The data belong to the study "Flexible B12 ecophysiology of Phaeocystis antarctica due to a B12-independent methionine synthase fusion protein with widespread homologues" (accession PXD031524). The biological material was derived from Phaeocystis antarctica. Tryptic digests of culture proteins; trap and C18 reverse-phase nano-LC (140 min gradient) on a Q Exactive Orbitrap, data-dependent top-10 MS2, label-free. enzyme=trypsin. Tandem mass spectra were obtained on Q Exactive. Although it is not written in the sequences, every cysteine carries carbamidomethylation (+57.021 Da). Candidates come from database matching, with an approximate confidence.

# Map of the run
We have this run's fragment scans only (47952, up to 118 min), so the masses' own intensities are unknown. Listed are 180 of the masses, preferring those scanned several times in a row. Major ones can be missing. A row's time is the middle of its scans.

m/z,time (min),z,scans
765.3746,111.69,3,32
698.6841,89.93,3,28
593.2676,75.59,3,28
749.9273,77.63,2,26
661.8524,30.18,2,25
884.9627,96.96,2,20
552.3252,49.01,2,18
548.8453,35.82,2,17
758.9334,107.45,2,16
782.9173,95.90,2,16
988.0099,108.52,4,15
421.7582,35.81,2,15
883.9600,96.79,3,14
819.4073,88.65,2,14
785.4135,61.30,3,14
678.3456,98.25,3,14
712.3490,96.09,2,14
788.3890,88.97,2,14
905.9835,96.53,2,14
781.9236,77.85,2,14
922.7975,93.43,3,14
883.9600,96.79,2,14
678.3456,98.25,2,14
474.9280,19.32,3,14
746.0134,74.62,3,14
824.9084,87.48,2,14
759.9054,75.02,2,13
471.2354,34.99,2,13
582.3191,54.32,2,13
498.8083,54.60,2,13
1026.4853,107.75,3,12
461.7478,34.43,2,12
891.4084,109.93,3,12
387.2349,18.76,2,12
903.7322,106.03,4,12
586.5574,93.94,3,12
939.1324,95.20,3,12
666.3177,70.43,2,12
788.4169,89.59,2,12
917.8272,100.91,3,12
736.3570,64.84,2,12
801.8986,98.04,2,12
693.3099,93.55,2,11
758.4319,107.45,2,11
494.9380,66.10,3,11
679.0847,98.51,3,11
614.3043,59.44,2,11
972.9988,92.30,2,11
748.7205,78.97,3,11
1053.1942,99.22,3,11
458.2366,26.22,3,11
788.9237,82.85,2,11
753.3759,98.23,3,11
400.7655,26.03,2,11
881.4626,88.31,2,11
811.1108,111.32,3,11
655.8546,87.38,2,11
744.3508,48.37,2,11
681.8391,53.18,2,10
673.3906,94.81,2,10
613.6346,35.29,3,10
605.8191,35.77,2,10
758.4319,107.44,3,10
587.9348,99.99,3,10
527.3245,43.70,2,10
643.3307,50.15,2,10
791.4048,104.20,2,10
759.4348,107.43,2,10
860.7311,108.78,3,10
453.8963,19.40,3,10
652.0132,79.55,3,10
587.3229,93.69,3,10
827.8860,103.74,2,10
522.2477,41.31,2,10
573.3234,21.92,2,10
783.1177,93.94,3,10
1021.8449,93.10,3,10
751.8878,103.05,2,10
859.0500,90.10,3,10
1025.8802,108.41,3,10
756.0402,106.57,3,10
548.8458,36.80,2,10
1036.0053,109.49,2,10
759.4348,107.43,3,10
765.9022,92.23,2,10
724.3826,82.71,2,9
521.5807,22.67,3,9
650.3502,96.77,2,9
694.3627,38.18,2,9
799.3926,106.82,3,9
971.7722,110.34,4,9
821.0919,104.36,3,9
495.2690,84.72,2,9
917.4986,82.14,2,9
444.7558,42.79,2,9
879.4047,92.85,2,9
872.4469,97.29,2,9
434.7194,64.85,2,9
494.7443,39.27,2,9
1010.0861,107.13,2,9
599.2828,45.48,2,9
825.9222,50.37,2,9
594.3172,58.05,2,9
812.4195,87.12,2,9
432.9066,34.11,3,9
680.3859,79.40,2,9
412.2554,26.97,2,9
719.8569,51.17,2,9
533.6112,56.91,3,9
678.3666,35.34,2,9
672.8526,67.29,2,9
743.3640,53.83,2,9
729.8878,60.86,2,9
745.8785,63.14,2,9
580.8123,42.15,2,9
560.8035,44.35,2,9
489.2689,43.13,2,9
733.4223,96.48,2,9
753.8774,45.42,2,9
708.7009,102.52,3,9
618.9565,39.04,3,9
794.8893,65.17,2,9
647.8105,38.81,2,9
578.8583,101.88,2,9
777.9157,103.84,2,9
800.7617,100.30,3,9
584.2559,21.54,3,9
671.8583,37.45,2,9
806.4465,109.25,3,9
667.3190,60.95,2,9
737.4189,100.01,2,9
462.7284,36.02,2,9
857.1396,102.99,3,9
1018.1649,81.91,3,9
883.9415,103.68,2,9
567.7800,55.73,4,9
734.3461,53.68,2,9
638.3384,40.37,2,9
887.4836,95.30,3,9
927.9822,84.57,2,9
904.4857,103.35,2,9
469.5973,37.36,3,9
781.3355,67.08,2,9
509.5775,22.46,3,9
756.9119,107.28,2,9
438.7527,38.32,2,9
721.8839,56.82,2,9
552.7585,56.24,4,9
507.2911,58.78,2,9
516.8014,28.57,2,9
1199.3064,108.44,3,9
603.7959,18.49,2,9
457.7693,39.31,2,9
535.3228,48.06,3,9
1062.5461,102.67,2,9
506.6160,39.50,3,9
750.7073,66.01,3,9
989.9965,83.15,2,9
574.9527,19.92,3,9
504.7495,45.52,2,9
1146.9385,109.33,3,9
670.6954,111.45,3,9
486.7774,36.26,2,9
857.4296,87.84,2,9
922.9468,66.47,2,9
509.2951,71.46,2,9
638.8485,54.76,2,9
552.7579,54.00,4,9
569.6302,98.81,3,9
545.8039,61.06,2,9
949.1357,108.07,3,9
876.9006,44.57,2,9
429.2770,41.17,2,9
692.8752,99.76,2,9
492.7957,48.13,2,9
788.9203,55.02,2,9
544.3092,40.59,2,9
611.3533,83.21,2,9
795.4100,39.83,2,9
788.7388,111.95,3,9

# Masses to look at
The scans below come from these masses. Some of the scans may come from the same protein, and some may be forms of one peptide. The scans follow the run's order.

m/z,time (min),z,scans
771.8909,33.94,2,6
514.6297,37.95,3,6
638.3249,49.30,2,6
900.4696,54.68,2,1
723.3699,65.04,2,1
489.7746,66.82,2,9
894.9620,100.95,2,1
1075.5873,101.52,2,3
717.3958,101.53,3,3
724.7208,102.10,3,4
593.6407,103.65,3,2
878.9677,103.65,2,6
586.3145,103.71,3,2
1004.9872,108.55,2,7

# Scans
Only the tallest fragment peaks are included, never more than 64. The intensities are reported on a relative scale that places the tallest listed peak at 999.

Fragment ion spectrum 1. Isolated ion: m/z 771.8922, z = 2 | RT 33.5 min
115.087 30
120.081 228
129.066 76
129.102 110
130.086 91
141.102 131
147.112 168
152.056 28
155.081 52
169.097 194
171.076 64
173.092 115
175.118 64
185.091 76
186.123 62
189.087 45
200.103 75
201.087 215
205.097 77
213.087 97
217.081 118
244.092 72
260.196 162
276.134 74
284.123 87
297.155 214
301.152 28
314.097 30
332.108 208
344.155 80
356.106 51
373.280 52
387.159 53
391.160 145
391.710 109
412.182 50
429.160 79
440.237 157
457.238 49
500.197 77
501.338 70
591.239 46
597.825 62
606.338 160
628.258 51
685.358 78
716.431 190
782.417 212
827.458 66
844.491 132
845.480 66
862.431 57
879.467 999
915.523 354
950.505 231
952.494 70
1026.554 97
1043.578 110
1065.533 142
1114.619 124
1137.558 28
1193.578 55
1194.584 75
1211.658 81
Matched peaks:
  147.112 y1
  260.196 y2
  373.280 y3
  501.338 y4
  716.431 y6
  844.491 y7
  915.523 y8
  1043.578 y9
  1114.619 y10
  606.338 y11(2+)
  217.081 b2
  332.108 b3
  429.160 b4
  500.197 b5
  628.258 b6
  129.102 y1-H2O
  130.086 y1-NH3
  827.458 y7-NH3
  1026.554 y9-NH3
  597.825 y11-NH3(2+)
  314.097 b3-H2O
  189.087 a2
  284.123 internal DPA
  297.155 internal PAQ
  344.155 internal QSQ
  412.182 internal DPAQ
  457.238 internal SQQI
Candidate sequences:
#1 TDDPAQAQSQQILK, firm, 99%

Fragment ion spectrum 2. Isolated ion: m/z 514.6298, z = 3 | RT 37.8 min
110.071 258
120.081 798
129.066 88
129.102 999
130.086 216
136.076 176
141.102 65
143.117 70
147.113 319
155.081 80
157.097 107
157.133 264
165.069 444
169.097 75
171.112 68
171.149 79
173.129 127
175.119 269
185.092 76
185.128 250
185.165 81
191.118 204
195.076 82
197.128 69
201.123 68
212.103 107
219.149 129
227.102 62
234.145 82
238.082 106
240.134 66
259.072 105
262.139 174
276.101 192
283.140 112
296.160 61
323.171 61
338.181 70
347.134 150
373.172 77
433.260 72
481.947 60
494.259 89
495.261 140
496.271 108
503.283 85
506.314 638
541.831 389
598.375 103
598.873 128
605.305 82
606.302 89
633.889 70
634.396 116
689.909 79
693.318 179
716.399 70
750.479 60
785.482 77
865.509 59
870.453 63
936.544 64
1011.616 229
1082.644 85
Matched peaks:
  147.113 y1
  262.139 y2
  503.283 y4
  1011.616 y9
  506.314 y9(2+)
  1082.644 y10
  541.831 y10(2+)
  598.375 y11(2+)
  633.889 y12(2+)
  276.101 b2
  347.134 b3
  129.102 y1-H2O
  130.086 y1-NH3
  373.172 y3-NH3
  212.103 b2-CH4SO
  259.072 b2-NH3
  283.140 b3-CH4SO
  240.134 internal APA
  598.873 y11(2+) isotope
Candidate sequences:
#1 M(+15.99)QAIAPAAK(+42.05)VLQDK, good, 85%
#2 another sequence or form, speculative, 15%

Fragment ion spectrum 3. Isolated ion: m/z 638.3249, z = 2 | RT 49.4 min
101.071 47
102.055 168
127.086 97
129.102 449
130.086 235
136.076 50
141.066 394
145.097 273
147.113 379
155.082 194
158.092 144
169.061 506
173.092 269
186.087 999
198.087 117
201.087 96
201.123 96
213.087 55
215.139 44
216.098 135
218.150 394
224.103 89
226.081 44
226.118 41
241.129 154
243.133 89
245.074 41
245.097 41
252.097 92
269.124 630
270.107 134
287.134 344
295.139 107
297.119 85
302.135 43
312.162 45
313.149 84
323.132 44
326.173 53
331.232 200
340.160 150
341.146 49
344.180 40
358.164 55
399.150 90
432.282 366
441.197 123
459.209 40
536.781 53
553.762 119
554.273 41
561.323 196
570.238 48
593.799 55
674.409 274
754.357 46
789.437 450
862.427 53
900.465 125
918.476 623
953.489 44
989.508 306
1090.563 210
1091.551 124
Matched peaks:
  147.113 y1
  218.150 y2
  331.232 y3
  432.282 y4
  561.323 y5
  674.409 y6
  789.437 y7
  918.476 y8
  989.508 y9
  1090.563 y10
  186.087 b2
  287.134 b3
  129.102 y1-H2O
  130.086 y1-NH3
  201.123 y2-NH3
  900.465 y8-H2O
  536.781 y10-H2O(2+)
  593.799 y11-H2O(2+)
  169.061 b2-NH3
  269.124 b3-H2O
  270.107 b3-NH3
  340.160 b4-H2O
  341.146 b4-NH3
  158.092 a2
  145.097 internal TA-CO
  155.082 internal TA-H2O
  173.092 internal TA
  198.087 internal NT-H2O
  201.087 internal AE
  215.139 internal TL
  216.098 internal NT
  243.133 internal LE
  245.074 internal ED
  302.135 internal TAE
  326.173 internal LET-H2O
  344.180 internal LET
  459.209 internal DLET
  102.055 imm. E
Candidate sequences:
#1 ANTAEDLETLAK, firm, 99%

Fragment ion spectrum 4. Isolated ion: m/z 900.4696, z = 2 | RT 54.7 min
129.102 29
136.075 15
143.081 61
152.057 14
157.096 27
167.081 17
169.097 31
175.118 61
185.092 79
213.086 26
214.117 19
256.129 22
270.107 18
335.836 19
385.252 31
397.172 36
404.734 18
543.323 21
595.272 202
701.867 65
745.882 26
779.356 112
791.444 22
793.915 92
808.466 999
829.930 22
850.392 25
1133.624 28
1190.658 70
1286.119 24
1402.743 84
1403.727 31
Matched peaks:
  175.118 y1
  385.252 y3
  543.323 y5
  808.466 y8
  1133.624 y11
  1190.658 y12
  1402.743 y14
  701.867 y14(2+)
  793.915 y16(2+)
  143.081 b2
  214.117 b3
  791.444 y8-NH3
  157.096 internal PS-CO
  167.081 internal PS-H2O
  169.097 internal AP
  185.092 internal PS
  213.086 internal PD
  256.129 internal APS
  270.107 internal PDG
  397.172 internal PSPD
  595.272 internal PDGPLD
Candidate sequences:
#1 AAAPSPDGPLDPPAGTPLR, firm, 99%

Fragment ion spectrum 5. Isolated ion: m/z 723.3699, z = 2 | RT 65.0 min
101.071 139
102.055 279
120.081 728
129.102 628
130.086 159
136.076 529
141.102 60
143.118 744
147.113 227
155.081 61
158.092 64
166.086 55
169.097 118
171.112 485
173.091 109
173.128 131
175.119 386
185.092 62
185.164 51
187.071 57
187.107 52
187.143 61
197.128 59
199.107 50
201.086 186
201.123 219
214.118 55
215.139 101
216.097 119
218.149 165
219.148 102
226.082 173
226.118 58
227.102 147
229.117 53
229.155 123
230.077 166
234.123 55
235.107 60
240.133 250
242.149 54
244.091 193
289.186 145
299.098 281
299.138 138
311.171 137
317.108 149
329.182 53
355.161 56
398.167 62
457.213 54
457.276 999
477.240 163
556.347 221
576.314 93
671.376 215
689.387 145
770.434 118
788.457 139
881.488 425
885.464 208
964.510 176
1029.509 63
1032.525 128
Matched peaks:
  147.113 y1
  218.149 y2
  289.186 y3
  457.276 y5
  556.347 y6
  671.376 y7
  770.434 y8
  885.464 y9
  1032.525 y10
  171.112 b2
  129.102 y1-H2O
  130.086 y1-NH3
  201.123 y2-NH3
  143.118 a2
  141.102 internal PA-CO
  169.097 internal PA
  197.128 internal VP
  214.118 internal AAA
  216.097 internal EN-CO
  226.082 internal EN-H2O
  240.133 internal PAA
  244.091 internal EN
  311.171 internal PAAA
  102.055 imm. E
  120.081 imm. F
Candidate sequences:
#1 GLENFDVDVPAAAK, firm, 99%

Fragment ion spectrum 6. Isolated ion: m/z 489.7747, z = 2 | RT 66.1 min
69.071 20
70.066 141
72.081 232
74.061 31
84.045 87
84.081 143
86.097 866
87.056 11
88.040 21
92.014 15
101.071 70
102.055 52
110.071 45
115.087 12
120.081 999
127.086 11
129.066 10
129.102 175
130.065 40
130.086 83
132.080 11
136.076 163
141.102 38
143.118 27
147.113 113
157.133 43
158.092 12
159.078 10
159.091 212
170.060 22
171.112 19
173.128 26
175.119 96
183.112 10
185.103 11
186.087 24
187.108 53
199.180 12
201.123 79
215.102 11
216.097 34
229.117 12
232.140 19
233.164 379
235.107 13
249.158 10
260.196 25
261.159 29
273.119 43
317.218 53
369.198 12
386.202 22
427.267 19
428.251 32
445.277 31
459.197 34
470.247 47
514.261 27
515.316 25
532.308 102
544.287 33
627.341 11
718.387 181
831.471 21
Matched peaks:
  147.113 y1
  260.196 y2
  317.218 y3
  445.277 y4
  532.308 y5
  718.387 y6
  831.471 y7
  261.159 b2
  129.102 y1-H2O
  130.086 y1-NH3
  427.267 y4-H2O
  428.251 y4-NH3
  233.164 a2
  143.118 internal GI-CO
  158.092 internal QG-CO
  171.112 internal GI
  186.087 internal QG
  216.097 internal SQ
  273.119 internal SQG
  386.202 internal SQGI
  459.197 internal WSQG
  84.045 imm. Q-NH3
  84.081 imm. K-NH3
  86.097 imm. L/I
  101.071 imm. Q
  120.081 imm. F
  159.091 imm. W
Candidate sequences:
#1 FLWSQGIK, firm, 99%

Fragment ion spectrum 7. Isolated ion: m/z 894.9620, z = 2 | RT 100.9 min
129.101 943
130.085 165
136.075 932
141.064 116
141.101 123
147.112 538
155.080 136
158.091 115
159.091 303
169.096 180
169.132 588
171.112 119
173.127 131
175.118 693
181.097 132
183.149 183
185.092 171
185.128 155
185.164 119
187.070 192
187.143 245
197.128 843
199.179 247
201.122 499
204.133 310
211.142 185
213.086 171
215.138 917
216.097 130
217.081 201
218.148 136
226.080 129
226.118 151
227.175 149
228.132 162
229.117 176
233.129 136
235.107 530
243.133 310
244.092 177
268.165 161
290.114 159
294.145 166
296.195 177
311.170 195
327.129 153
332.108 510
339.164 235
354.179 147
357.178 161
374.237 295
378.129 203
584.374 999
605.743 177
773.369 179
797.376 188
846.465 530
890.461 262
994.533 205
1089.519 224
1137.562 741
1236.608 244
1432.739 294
Matched peaks:
  147.112 y1
  204.133 y2
  374.237 y4
  584.374 y6
  1236.608 y11
  1432.739 y13
  243.133 b2
  357.178 b3
  129.101 y1-H2O
  130.085 y1-NH3
  339.164 b3-H2O
  215.138 a2
  228.132 internal GIG
  268.165 internal PLG
  296.195 internal PVV
  311.170 internal NPV
  136.075 imm. Y
  159.091 imm. W
Candidate sequences:
#1 ELNPVVGYW(+31.99)DPLGIGK, good, 85%
#2 another sequence or form, speculative, 15%

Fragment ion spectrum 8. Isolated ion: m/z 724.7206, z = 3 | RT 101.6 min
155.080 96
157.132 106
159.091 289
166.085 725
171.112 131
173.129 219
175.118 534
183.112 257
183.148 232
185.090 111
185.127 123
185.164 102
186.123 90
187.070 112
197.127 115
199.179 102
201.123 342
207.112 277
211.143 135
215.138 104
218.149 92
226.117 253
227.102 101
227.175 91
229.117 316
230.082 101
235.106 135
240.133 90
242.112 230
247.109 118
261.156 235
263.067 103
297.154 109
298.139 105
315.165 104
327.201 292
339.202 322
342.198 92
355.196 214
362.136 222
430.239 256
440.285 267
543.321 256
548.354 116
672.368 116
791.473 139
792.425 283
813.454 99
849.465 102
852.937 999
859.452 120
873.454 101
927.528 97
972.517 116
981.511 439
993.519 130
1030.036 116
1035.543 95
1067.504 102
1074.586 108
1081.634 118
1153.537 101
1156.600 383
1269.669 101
Matched peaks:
  175.118 y1
  430.239 y4
  543.321 y5
  672.368 y6
  852.937 y16(2+)
  981.511 y19(2+)
  1030.036 y20(2+)
  211.143 b2
  355.196 b4
  207.112 y4-NH3(2+)
  183.148 a2
  327.201 a4
  242.112 internal PSG
Candidate sequences:
#1 LPSGLPSSLPSLESIELPTGR and a sodium ion in place of a proton (+21.982 Da), position not fixed by the fragments, tentative, 40%
#2 another sequence or form, tentative, 60%

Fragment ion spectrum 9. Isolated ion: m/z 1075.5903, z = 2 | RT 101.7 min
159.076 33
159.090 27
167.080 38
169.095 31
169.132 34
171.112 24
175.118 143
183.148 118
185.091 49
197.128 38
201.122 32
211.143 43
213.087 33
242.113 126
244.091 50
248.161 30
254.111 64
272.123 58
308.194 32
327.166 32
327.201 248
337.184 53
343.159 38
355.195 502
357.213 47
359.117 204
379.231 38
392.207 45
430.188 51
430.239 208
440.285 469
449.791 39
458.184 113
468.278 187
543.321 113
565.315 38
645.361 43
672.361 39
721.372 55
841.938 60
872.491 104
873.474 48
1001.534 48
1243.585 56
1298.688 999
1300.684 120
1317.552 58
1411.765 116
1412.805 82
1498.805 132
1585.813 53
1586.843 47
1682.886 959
Matched peaks:
  175.118 y1
  430.239 y4
  543.321 y5
  672.361 y6
  872.491 y8
  1001.534 y9
  1298.688 y12
  1411.765 y13
  1498.805 y14
  1585.813 y15
  1682.886 y16
  841.938 y16(2+)
  211.143 b2
  355.195 b4
  468.278 b5
  337.184 b4-H2O
  721.372 b8-H2O
  183.148 a2
  327.201 a4
  440.285 a5
  159.076 internal TG
  167.080 internal PS-H2O
  171.112 internal GL
  185.091 internal PS
  201.122 internal SL
  242.113 internal PSG
  254.111 internal PSS-H2O
  272.123 internal PSS
Candidate sequences:
#1 LPSGLPSSLPSLESIELPTGR, firm, 99%

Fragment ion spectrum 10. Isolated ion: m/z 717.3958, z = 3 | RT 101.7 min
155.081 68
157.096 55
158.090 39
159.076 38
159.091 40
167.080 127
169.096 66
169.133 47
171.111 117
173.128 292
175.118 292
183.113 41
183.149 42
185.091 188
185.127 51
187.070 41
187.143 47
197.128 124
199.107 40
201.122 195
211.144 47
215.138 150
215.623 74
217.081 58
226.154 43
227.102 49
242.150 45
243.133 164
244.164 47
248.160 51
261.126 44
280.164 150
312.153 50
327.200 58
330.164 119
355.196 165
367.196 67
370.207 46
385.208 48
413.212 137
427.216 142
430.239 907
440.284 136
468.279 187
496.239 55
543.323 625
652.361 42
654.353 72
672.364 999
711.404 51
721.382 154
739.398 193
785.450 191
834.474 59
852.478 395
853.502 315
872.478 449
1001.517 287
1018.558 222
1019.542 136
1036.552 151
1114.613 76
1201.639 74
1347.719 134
Same neutral mass as scan 9, in a different charge state and at about the same time. Shared peaks include scan 9's b4, b5, y1, y4, y5, y6, y8 and y9.
Matched peaks:
  175.118 y1
  430.239 y4
  215.623 y4(2+)
  543.323 y5
  672.364 y6
  785.450 y7
  872.478 y8
  1001.517 y9
  1114.613 y10
  1201.639 y11
  211.144 b2
  355.196 b4
  468.279 b5
  652.361 b7
  739.398 b8
  852.478 b9
  1036.552 b11
  158.090 y1-NH3
  413.212 y4-NH3
  654.353 y6-H2O
  280.164 b3-H2O
  721.382 b8-H2O
  834.474 b9-H2O
  1018.558 b11-H2O
  1347.719 b14-H2O
  183.149 a2
  327.200 a4
  440.284 a5
  711.404 a8
  157.096 internal PS-CO
  159.076 internal TG
  167.080 internal PS-H2O
  171.111 internal GL
  173.128 internal SL-CO
  183.113 internal SL-H2O
  185.091 internal PS
  199.107 internal PT
  201.122 internal SL
  215.138 internal LE-CO
  217.081 internal ES
  243.133 internal LE
  312.153 internal SLE-H2O
  330.164 internal SLE
  385.208 internal LPSS
  427.216 internal PSLE
Candidate sequences:
#1 LPSGLPSSLPSLESIELPTGR, firm, 98%

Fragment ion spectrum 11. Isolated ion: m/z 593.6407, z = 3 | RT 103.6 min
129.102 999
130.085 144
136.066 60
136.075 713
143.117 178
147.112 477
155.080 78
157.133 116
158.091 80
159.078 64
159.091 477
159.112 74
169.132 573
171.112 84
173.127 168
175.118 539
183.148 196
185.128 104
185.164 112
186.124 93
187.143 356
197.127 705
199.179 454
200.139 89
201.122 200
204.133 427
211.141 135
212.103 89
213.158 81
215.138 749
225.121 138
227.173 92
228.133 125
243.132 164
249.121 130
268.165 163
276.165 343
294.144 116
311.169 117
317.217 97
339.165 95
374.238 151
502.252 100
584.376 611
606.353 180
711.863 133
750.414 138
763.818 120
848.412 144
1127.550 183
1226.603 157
Compared with scan 7, the neutral mass is about 10.01 Da lighter. Recurring here: that scan's b2, y1, y2, y4 and y6. Shifted by that mass: that scan's y11 to 1226.603.
Matched peaks:
  147.112 y1
  204.133 y2
  317.217 y3
  159.112 y3(2+)
  374.238 y4
  584.376 y6
  1127.550 y10
  1226.603 y11
  711.863 y13(2+)
  243.132 b2
  129.102 y1-H2O
  130.085 y1-NH3
  186.124 y2-H2O
  225.121 b2-H2O
  339.165 b3-H2O
  215.138 a2
  228.133 internal GIG
  268.165 internal PLG
  311.169 internal NPV
  136.075 imm. Y
  159.091 imm. W
Candidate sequences:
#1 ELNPVVGYWDPLGIGK and a sodium ion in place of a proton (+21.982 Da), position not fixed by the fragments, good, 90%

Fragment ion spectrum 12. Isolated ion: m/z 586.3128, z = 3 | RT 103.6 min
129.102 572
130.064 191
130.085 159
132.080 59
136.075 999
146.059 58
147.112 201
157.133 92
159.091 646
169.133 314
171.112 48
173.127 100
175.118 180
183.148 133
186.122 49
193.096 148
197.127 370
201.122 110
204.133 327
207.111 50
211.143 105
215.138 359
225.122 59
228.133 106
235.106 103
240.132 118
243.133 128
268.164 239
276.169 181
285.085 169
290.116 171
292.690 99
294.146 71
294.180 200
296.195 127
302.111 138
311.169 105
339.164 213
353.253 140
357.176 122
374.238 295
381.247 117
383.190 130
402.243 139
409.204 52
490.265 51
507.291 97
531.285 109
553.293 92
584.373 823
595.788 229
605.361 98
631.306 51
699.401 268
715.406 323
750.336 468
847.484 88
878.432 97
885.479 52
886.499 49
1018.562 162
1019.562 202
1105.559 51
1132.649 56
Relative to scan 11, the neutral mass is about 21.98 Da lighter. The peaks in common include that scan's b2, y1, y2, y4 and y6. Moved by the same mass: that scan's y10 to 1105.559.
Matched peaks:
  147.112 y1
  204.133 y2
  374.238 y4
  584.373 y6
  292.690 y6(2+)
  699.401 y7
  885.479 y8
  1105.559 y10
  243.133 b2
  357.176 b3
  553.293 b5
  129.102 y1-H2O
  130.085 y1-NH3
  186.122 y2-H2O
  225.122 b2-H2O
  339.164 b3-H2O
  215.138 a2
  169.133 internal PV-CO
  171.112 internal LG
  183.148 internal PL-CO
  197.127 internal PV
  211.143 internal PL
  228.133 internal LN
  268.164 internal PLG
  296.195 internal PVV
  302.111 internal WD
  311.169 internal NPV
  381.247 internal PLGI
  383.190 internal DPLG
  136.075 imm. Y
  159.091 imm. W
Candidate sequences:
#1 ELNPVVGYWDPLGIGK, firm, 99%

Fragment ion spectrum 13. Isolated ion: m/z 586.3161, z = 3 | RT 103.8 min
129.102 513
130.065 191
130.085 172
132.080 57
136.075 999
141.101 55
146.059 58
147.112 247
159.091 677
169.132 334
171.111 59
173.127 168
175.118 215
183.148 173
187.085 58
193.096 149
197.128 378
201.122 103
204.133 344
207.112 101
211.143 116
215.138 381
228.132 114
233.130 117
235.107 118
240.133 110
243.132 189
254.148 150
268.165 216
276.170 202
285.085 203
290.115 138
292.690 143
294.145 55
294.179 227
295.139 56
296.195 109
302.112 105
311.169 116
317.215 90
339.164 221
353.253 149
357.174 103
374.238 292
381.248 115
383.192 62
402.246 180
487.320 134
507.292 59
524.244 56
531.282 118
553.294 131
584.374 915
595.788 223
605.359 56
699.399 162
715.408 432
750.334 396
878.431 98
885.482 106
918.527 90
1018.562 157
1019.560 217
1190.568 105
Same precursor as scan 12 and at about the same time. The peaks in common include scan 12's b5, y1, y2, y4, y6, y6(2+), y7 and y8.
Matched peaks:
  147.112 y1
  204.133 y2
  317.215 y3
  374.238 y4
  487.320 y5
  584.374 y6
  292.690 y6(2+)
  699.399 y7
  885.482 y8
  243.132 b2
  357.174 b3
  553.294 b5
  129.102 y1-H2O
  130.085 y1-NH3
  339.164 b3-H2O
  215.138 a2
  169.132 internal PV-CO
  171.111 internal LG
  183.148 internal PL-CO
  197.128 internal PV
  211.143 internal PL
  228.132 internal LN
  268.165 internal PLG
  296.195 internal PVV
  302.112 internal WD
  311.169 internal NPV
  381.248 internal PLGI
  383.192 internal DPLG
  136.075 imm. Y
  159.091 imm. W
Candidate sequences:
#1 ELNPVVGYWDPLGIGK, firm, 99%

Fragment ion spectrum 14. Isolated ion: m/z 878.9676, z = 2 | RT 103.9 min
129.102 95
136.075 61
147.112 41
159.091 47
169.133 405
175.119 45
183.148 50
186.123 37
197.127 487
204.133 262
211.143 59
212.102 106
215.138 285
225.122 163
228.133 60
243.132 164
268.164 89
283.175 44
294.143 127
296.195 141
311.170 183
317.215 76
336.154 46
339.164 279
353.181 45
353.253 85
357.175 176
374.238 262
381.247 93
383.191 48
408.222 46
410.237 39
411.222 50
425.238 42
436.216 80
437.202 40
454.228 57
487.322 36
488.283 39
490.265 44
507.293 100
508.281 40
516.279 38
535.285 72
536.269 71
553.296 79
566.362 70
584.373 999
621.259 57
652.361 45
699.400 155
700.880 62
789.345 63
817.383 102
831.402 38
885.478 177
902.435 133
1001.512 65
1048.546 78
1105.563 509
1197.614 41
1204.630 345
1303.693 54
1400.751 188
The same neutral mass as scan 12, at another charge and at about the same time. Shared peaks include that scan's b5, y1, y2, y4, y6, y7, y8 and y10.
Matched peaks:
  147.112 y1
  204.133 y2
  317.215 y3
  374.238 y4
  487.322 y5
  584.373 y6
  699.400 y7
  885.478 y8
  1048.546 y9
  1105.563 y10
  1204.630 y11
  1303.693 y12
  1400.751 y13
  700.880 y13(2+)
  243.132 b2
  357.175 b3
  454.228 b4
  553.296 b5
  652.361 b6
  129.102 y1-H2O
  186.123 y2-H2O
  225.122 b2-H2O
  339.164 b3-H2O
  436.216 b4-H2O
  437.202 b4-NH3
  535.285 b5-H2O
  536.269 b5-NH3
  215.138 a2
  169.133 internal PV-CO
  183.148 internal PL-CO
  197.127 internal PV
  211.143 internal PL
  212.102 internal NP
  228.133 internal LN
  268.164 internal PLG
  296.195 internal PVV
  311.170 internal NPV
  381.247 internal PLGI
  383.191 internal DPLG
  410.237 internal NPVV
  516.279 internal PVVGY
  136.075 imm. Y
  159.091 imm. W
Candidate sequences:
#1 ELNPVVGYWDPLGIGK, firm, 99%

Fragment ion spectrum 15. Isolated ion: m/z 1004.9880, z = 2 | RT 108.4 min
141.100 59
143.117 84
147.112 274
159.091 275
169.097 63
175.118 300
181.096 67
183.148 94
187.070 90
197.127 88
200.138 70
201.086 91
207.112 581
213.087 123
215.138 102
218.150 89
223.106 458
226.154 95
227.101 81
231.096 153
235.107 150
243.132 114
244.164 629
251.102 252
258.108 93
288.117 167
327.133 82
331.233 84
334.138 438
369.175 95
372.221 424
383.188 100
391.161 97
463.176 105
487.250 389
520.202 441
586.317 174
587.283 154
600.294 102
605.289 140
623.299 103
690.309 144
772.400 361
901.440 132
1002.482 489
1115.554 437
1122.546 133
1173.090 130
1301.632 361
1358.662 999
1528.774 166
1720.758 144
Matched peaks:
  147.112 y1
  244.164 y2
  372.221 y4
  487.250 y5
  586.317 y6
  772.400 y7
  901.440 y8
  1002.482 y9
  1115.554 y10
  1301.632 y11
  1358.662 y12
  1528.774 y14
  251.102 b2
  226.154 y2-H2O
  334.138 b3-H2O
  463.176 b4-H2O
  520.202 b5-H2O
  690.309 b7-H2O
  223.106 a2
  141.100 internal AP-CO
  169.097 internal AP
  187.070 internal EG
  197.127 internal LT-H2O
  213.087 internal TE-H2O
  215.138 internal LT
  231.096 internal TE
  288.117 internal TEG
  159.091 imm. W
Candidate sequences:
#1 SYTEGIGWLTEWVDGAPK, firm, 99%

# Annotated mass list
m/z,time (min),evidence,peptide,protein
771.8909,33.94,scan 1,TDDPAQAQSQQILK,Membrane insertase YidC/Oxa/ALB C-terminal domain-containing protein (A0A7S0ED68)
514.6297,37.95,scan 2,M(+15.99)QAIAPAAK(+42.05)VLQDK,Membrane insertase YidC/Oxa/ALB C-terminal domain-containing protein (A0A7S0ED68)
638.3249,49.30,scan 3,ANTAEDLETLAK,Uncharacterized protein (A0A7S0I1M8)
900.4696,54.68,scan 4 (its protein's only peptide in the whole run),AAAPSPDGPLDPPAGTPLR,Na+/H+ antiporter NhaC-like C-terminal domain-containing protein (A0A7S0HB77) (rests on one peptide)
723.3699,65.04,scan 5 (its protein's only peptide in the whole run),GLENFDVDVPAAAK,SUI1 domain-containing protein (A0A7S0DW97) (rests on one peptide)
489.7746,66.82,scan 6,FLWSQGIK,60S ribosomal protein L31 (A0A7S0EXH9)
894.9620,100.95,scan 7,ELNPVVGYW(+31.99)DPLGIGK,Uncharacterized protein (A0A7S0I1M8)
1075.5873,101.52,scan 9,LPSGLPSSLPSLESIELPTGR,Uncharacterized protein (A0A7S0EKI0)
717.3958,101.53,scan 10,LPSGLPSSLPSLESIELPTGR,Uncharacterized protein (A0A7S0EKI0)
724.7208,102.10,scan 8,LPSGLPSSLPSLESIELPTGR with a sodium ion in place of a proton (+21.982 Da) (unlocalised) (only a guess),"Uncharacterized protein (A0A7S0EKI0), if the peptide is right"
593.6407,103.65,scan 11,"ELNPVVGYWDPLGIGK, carrying a sodium ion in place of a proton (+21.982 Da) at an undetermined site",Uncharacterized protein (A0A7S0I1M8)
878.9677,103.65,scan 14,ELNPVVGYWDPLGIGK,Uncharacterized protein (A0A7S0I1M8)
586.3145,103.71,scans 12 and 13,ELNPVVGYWDPLGIGK,Uncharacterized protein (A0A7S0I1M8)
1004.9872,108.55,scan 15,SYTEGIGWLTEWVDGAPK,Membrane insertase YidC/Oxa/ALB C-terminal domain-containing protein (A0A7S0ED68)

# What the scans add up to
- Scans 1, 2 and 15: 3 peptides of Membrane insertase YidC/Oxa/ALB C-terminal domain-containing protein (PANT1444_LOCUS7230, A0A7S0ED68). These scans cover residues 147-160, 230-247 and 278-291 of its 416 residues.
- Scans 3, 7, 11, 12, 13 and 14: 2 peptides of Uncharacterized protein (PANT1444_LOCUS19390, A0A7S0I1M8). These scans cover residues 51-78 of its 104 residues.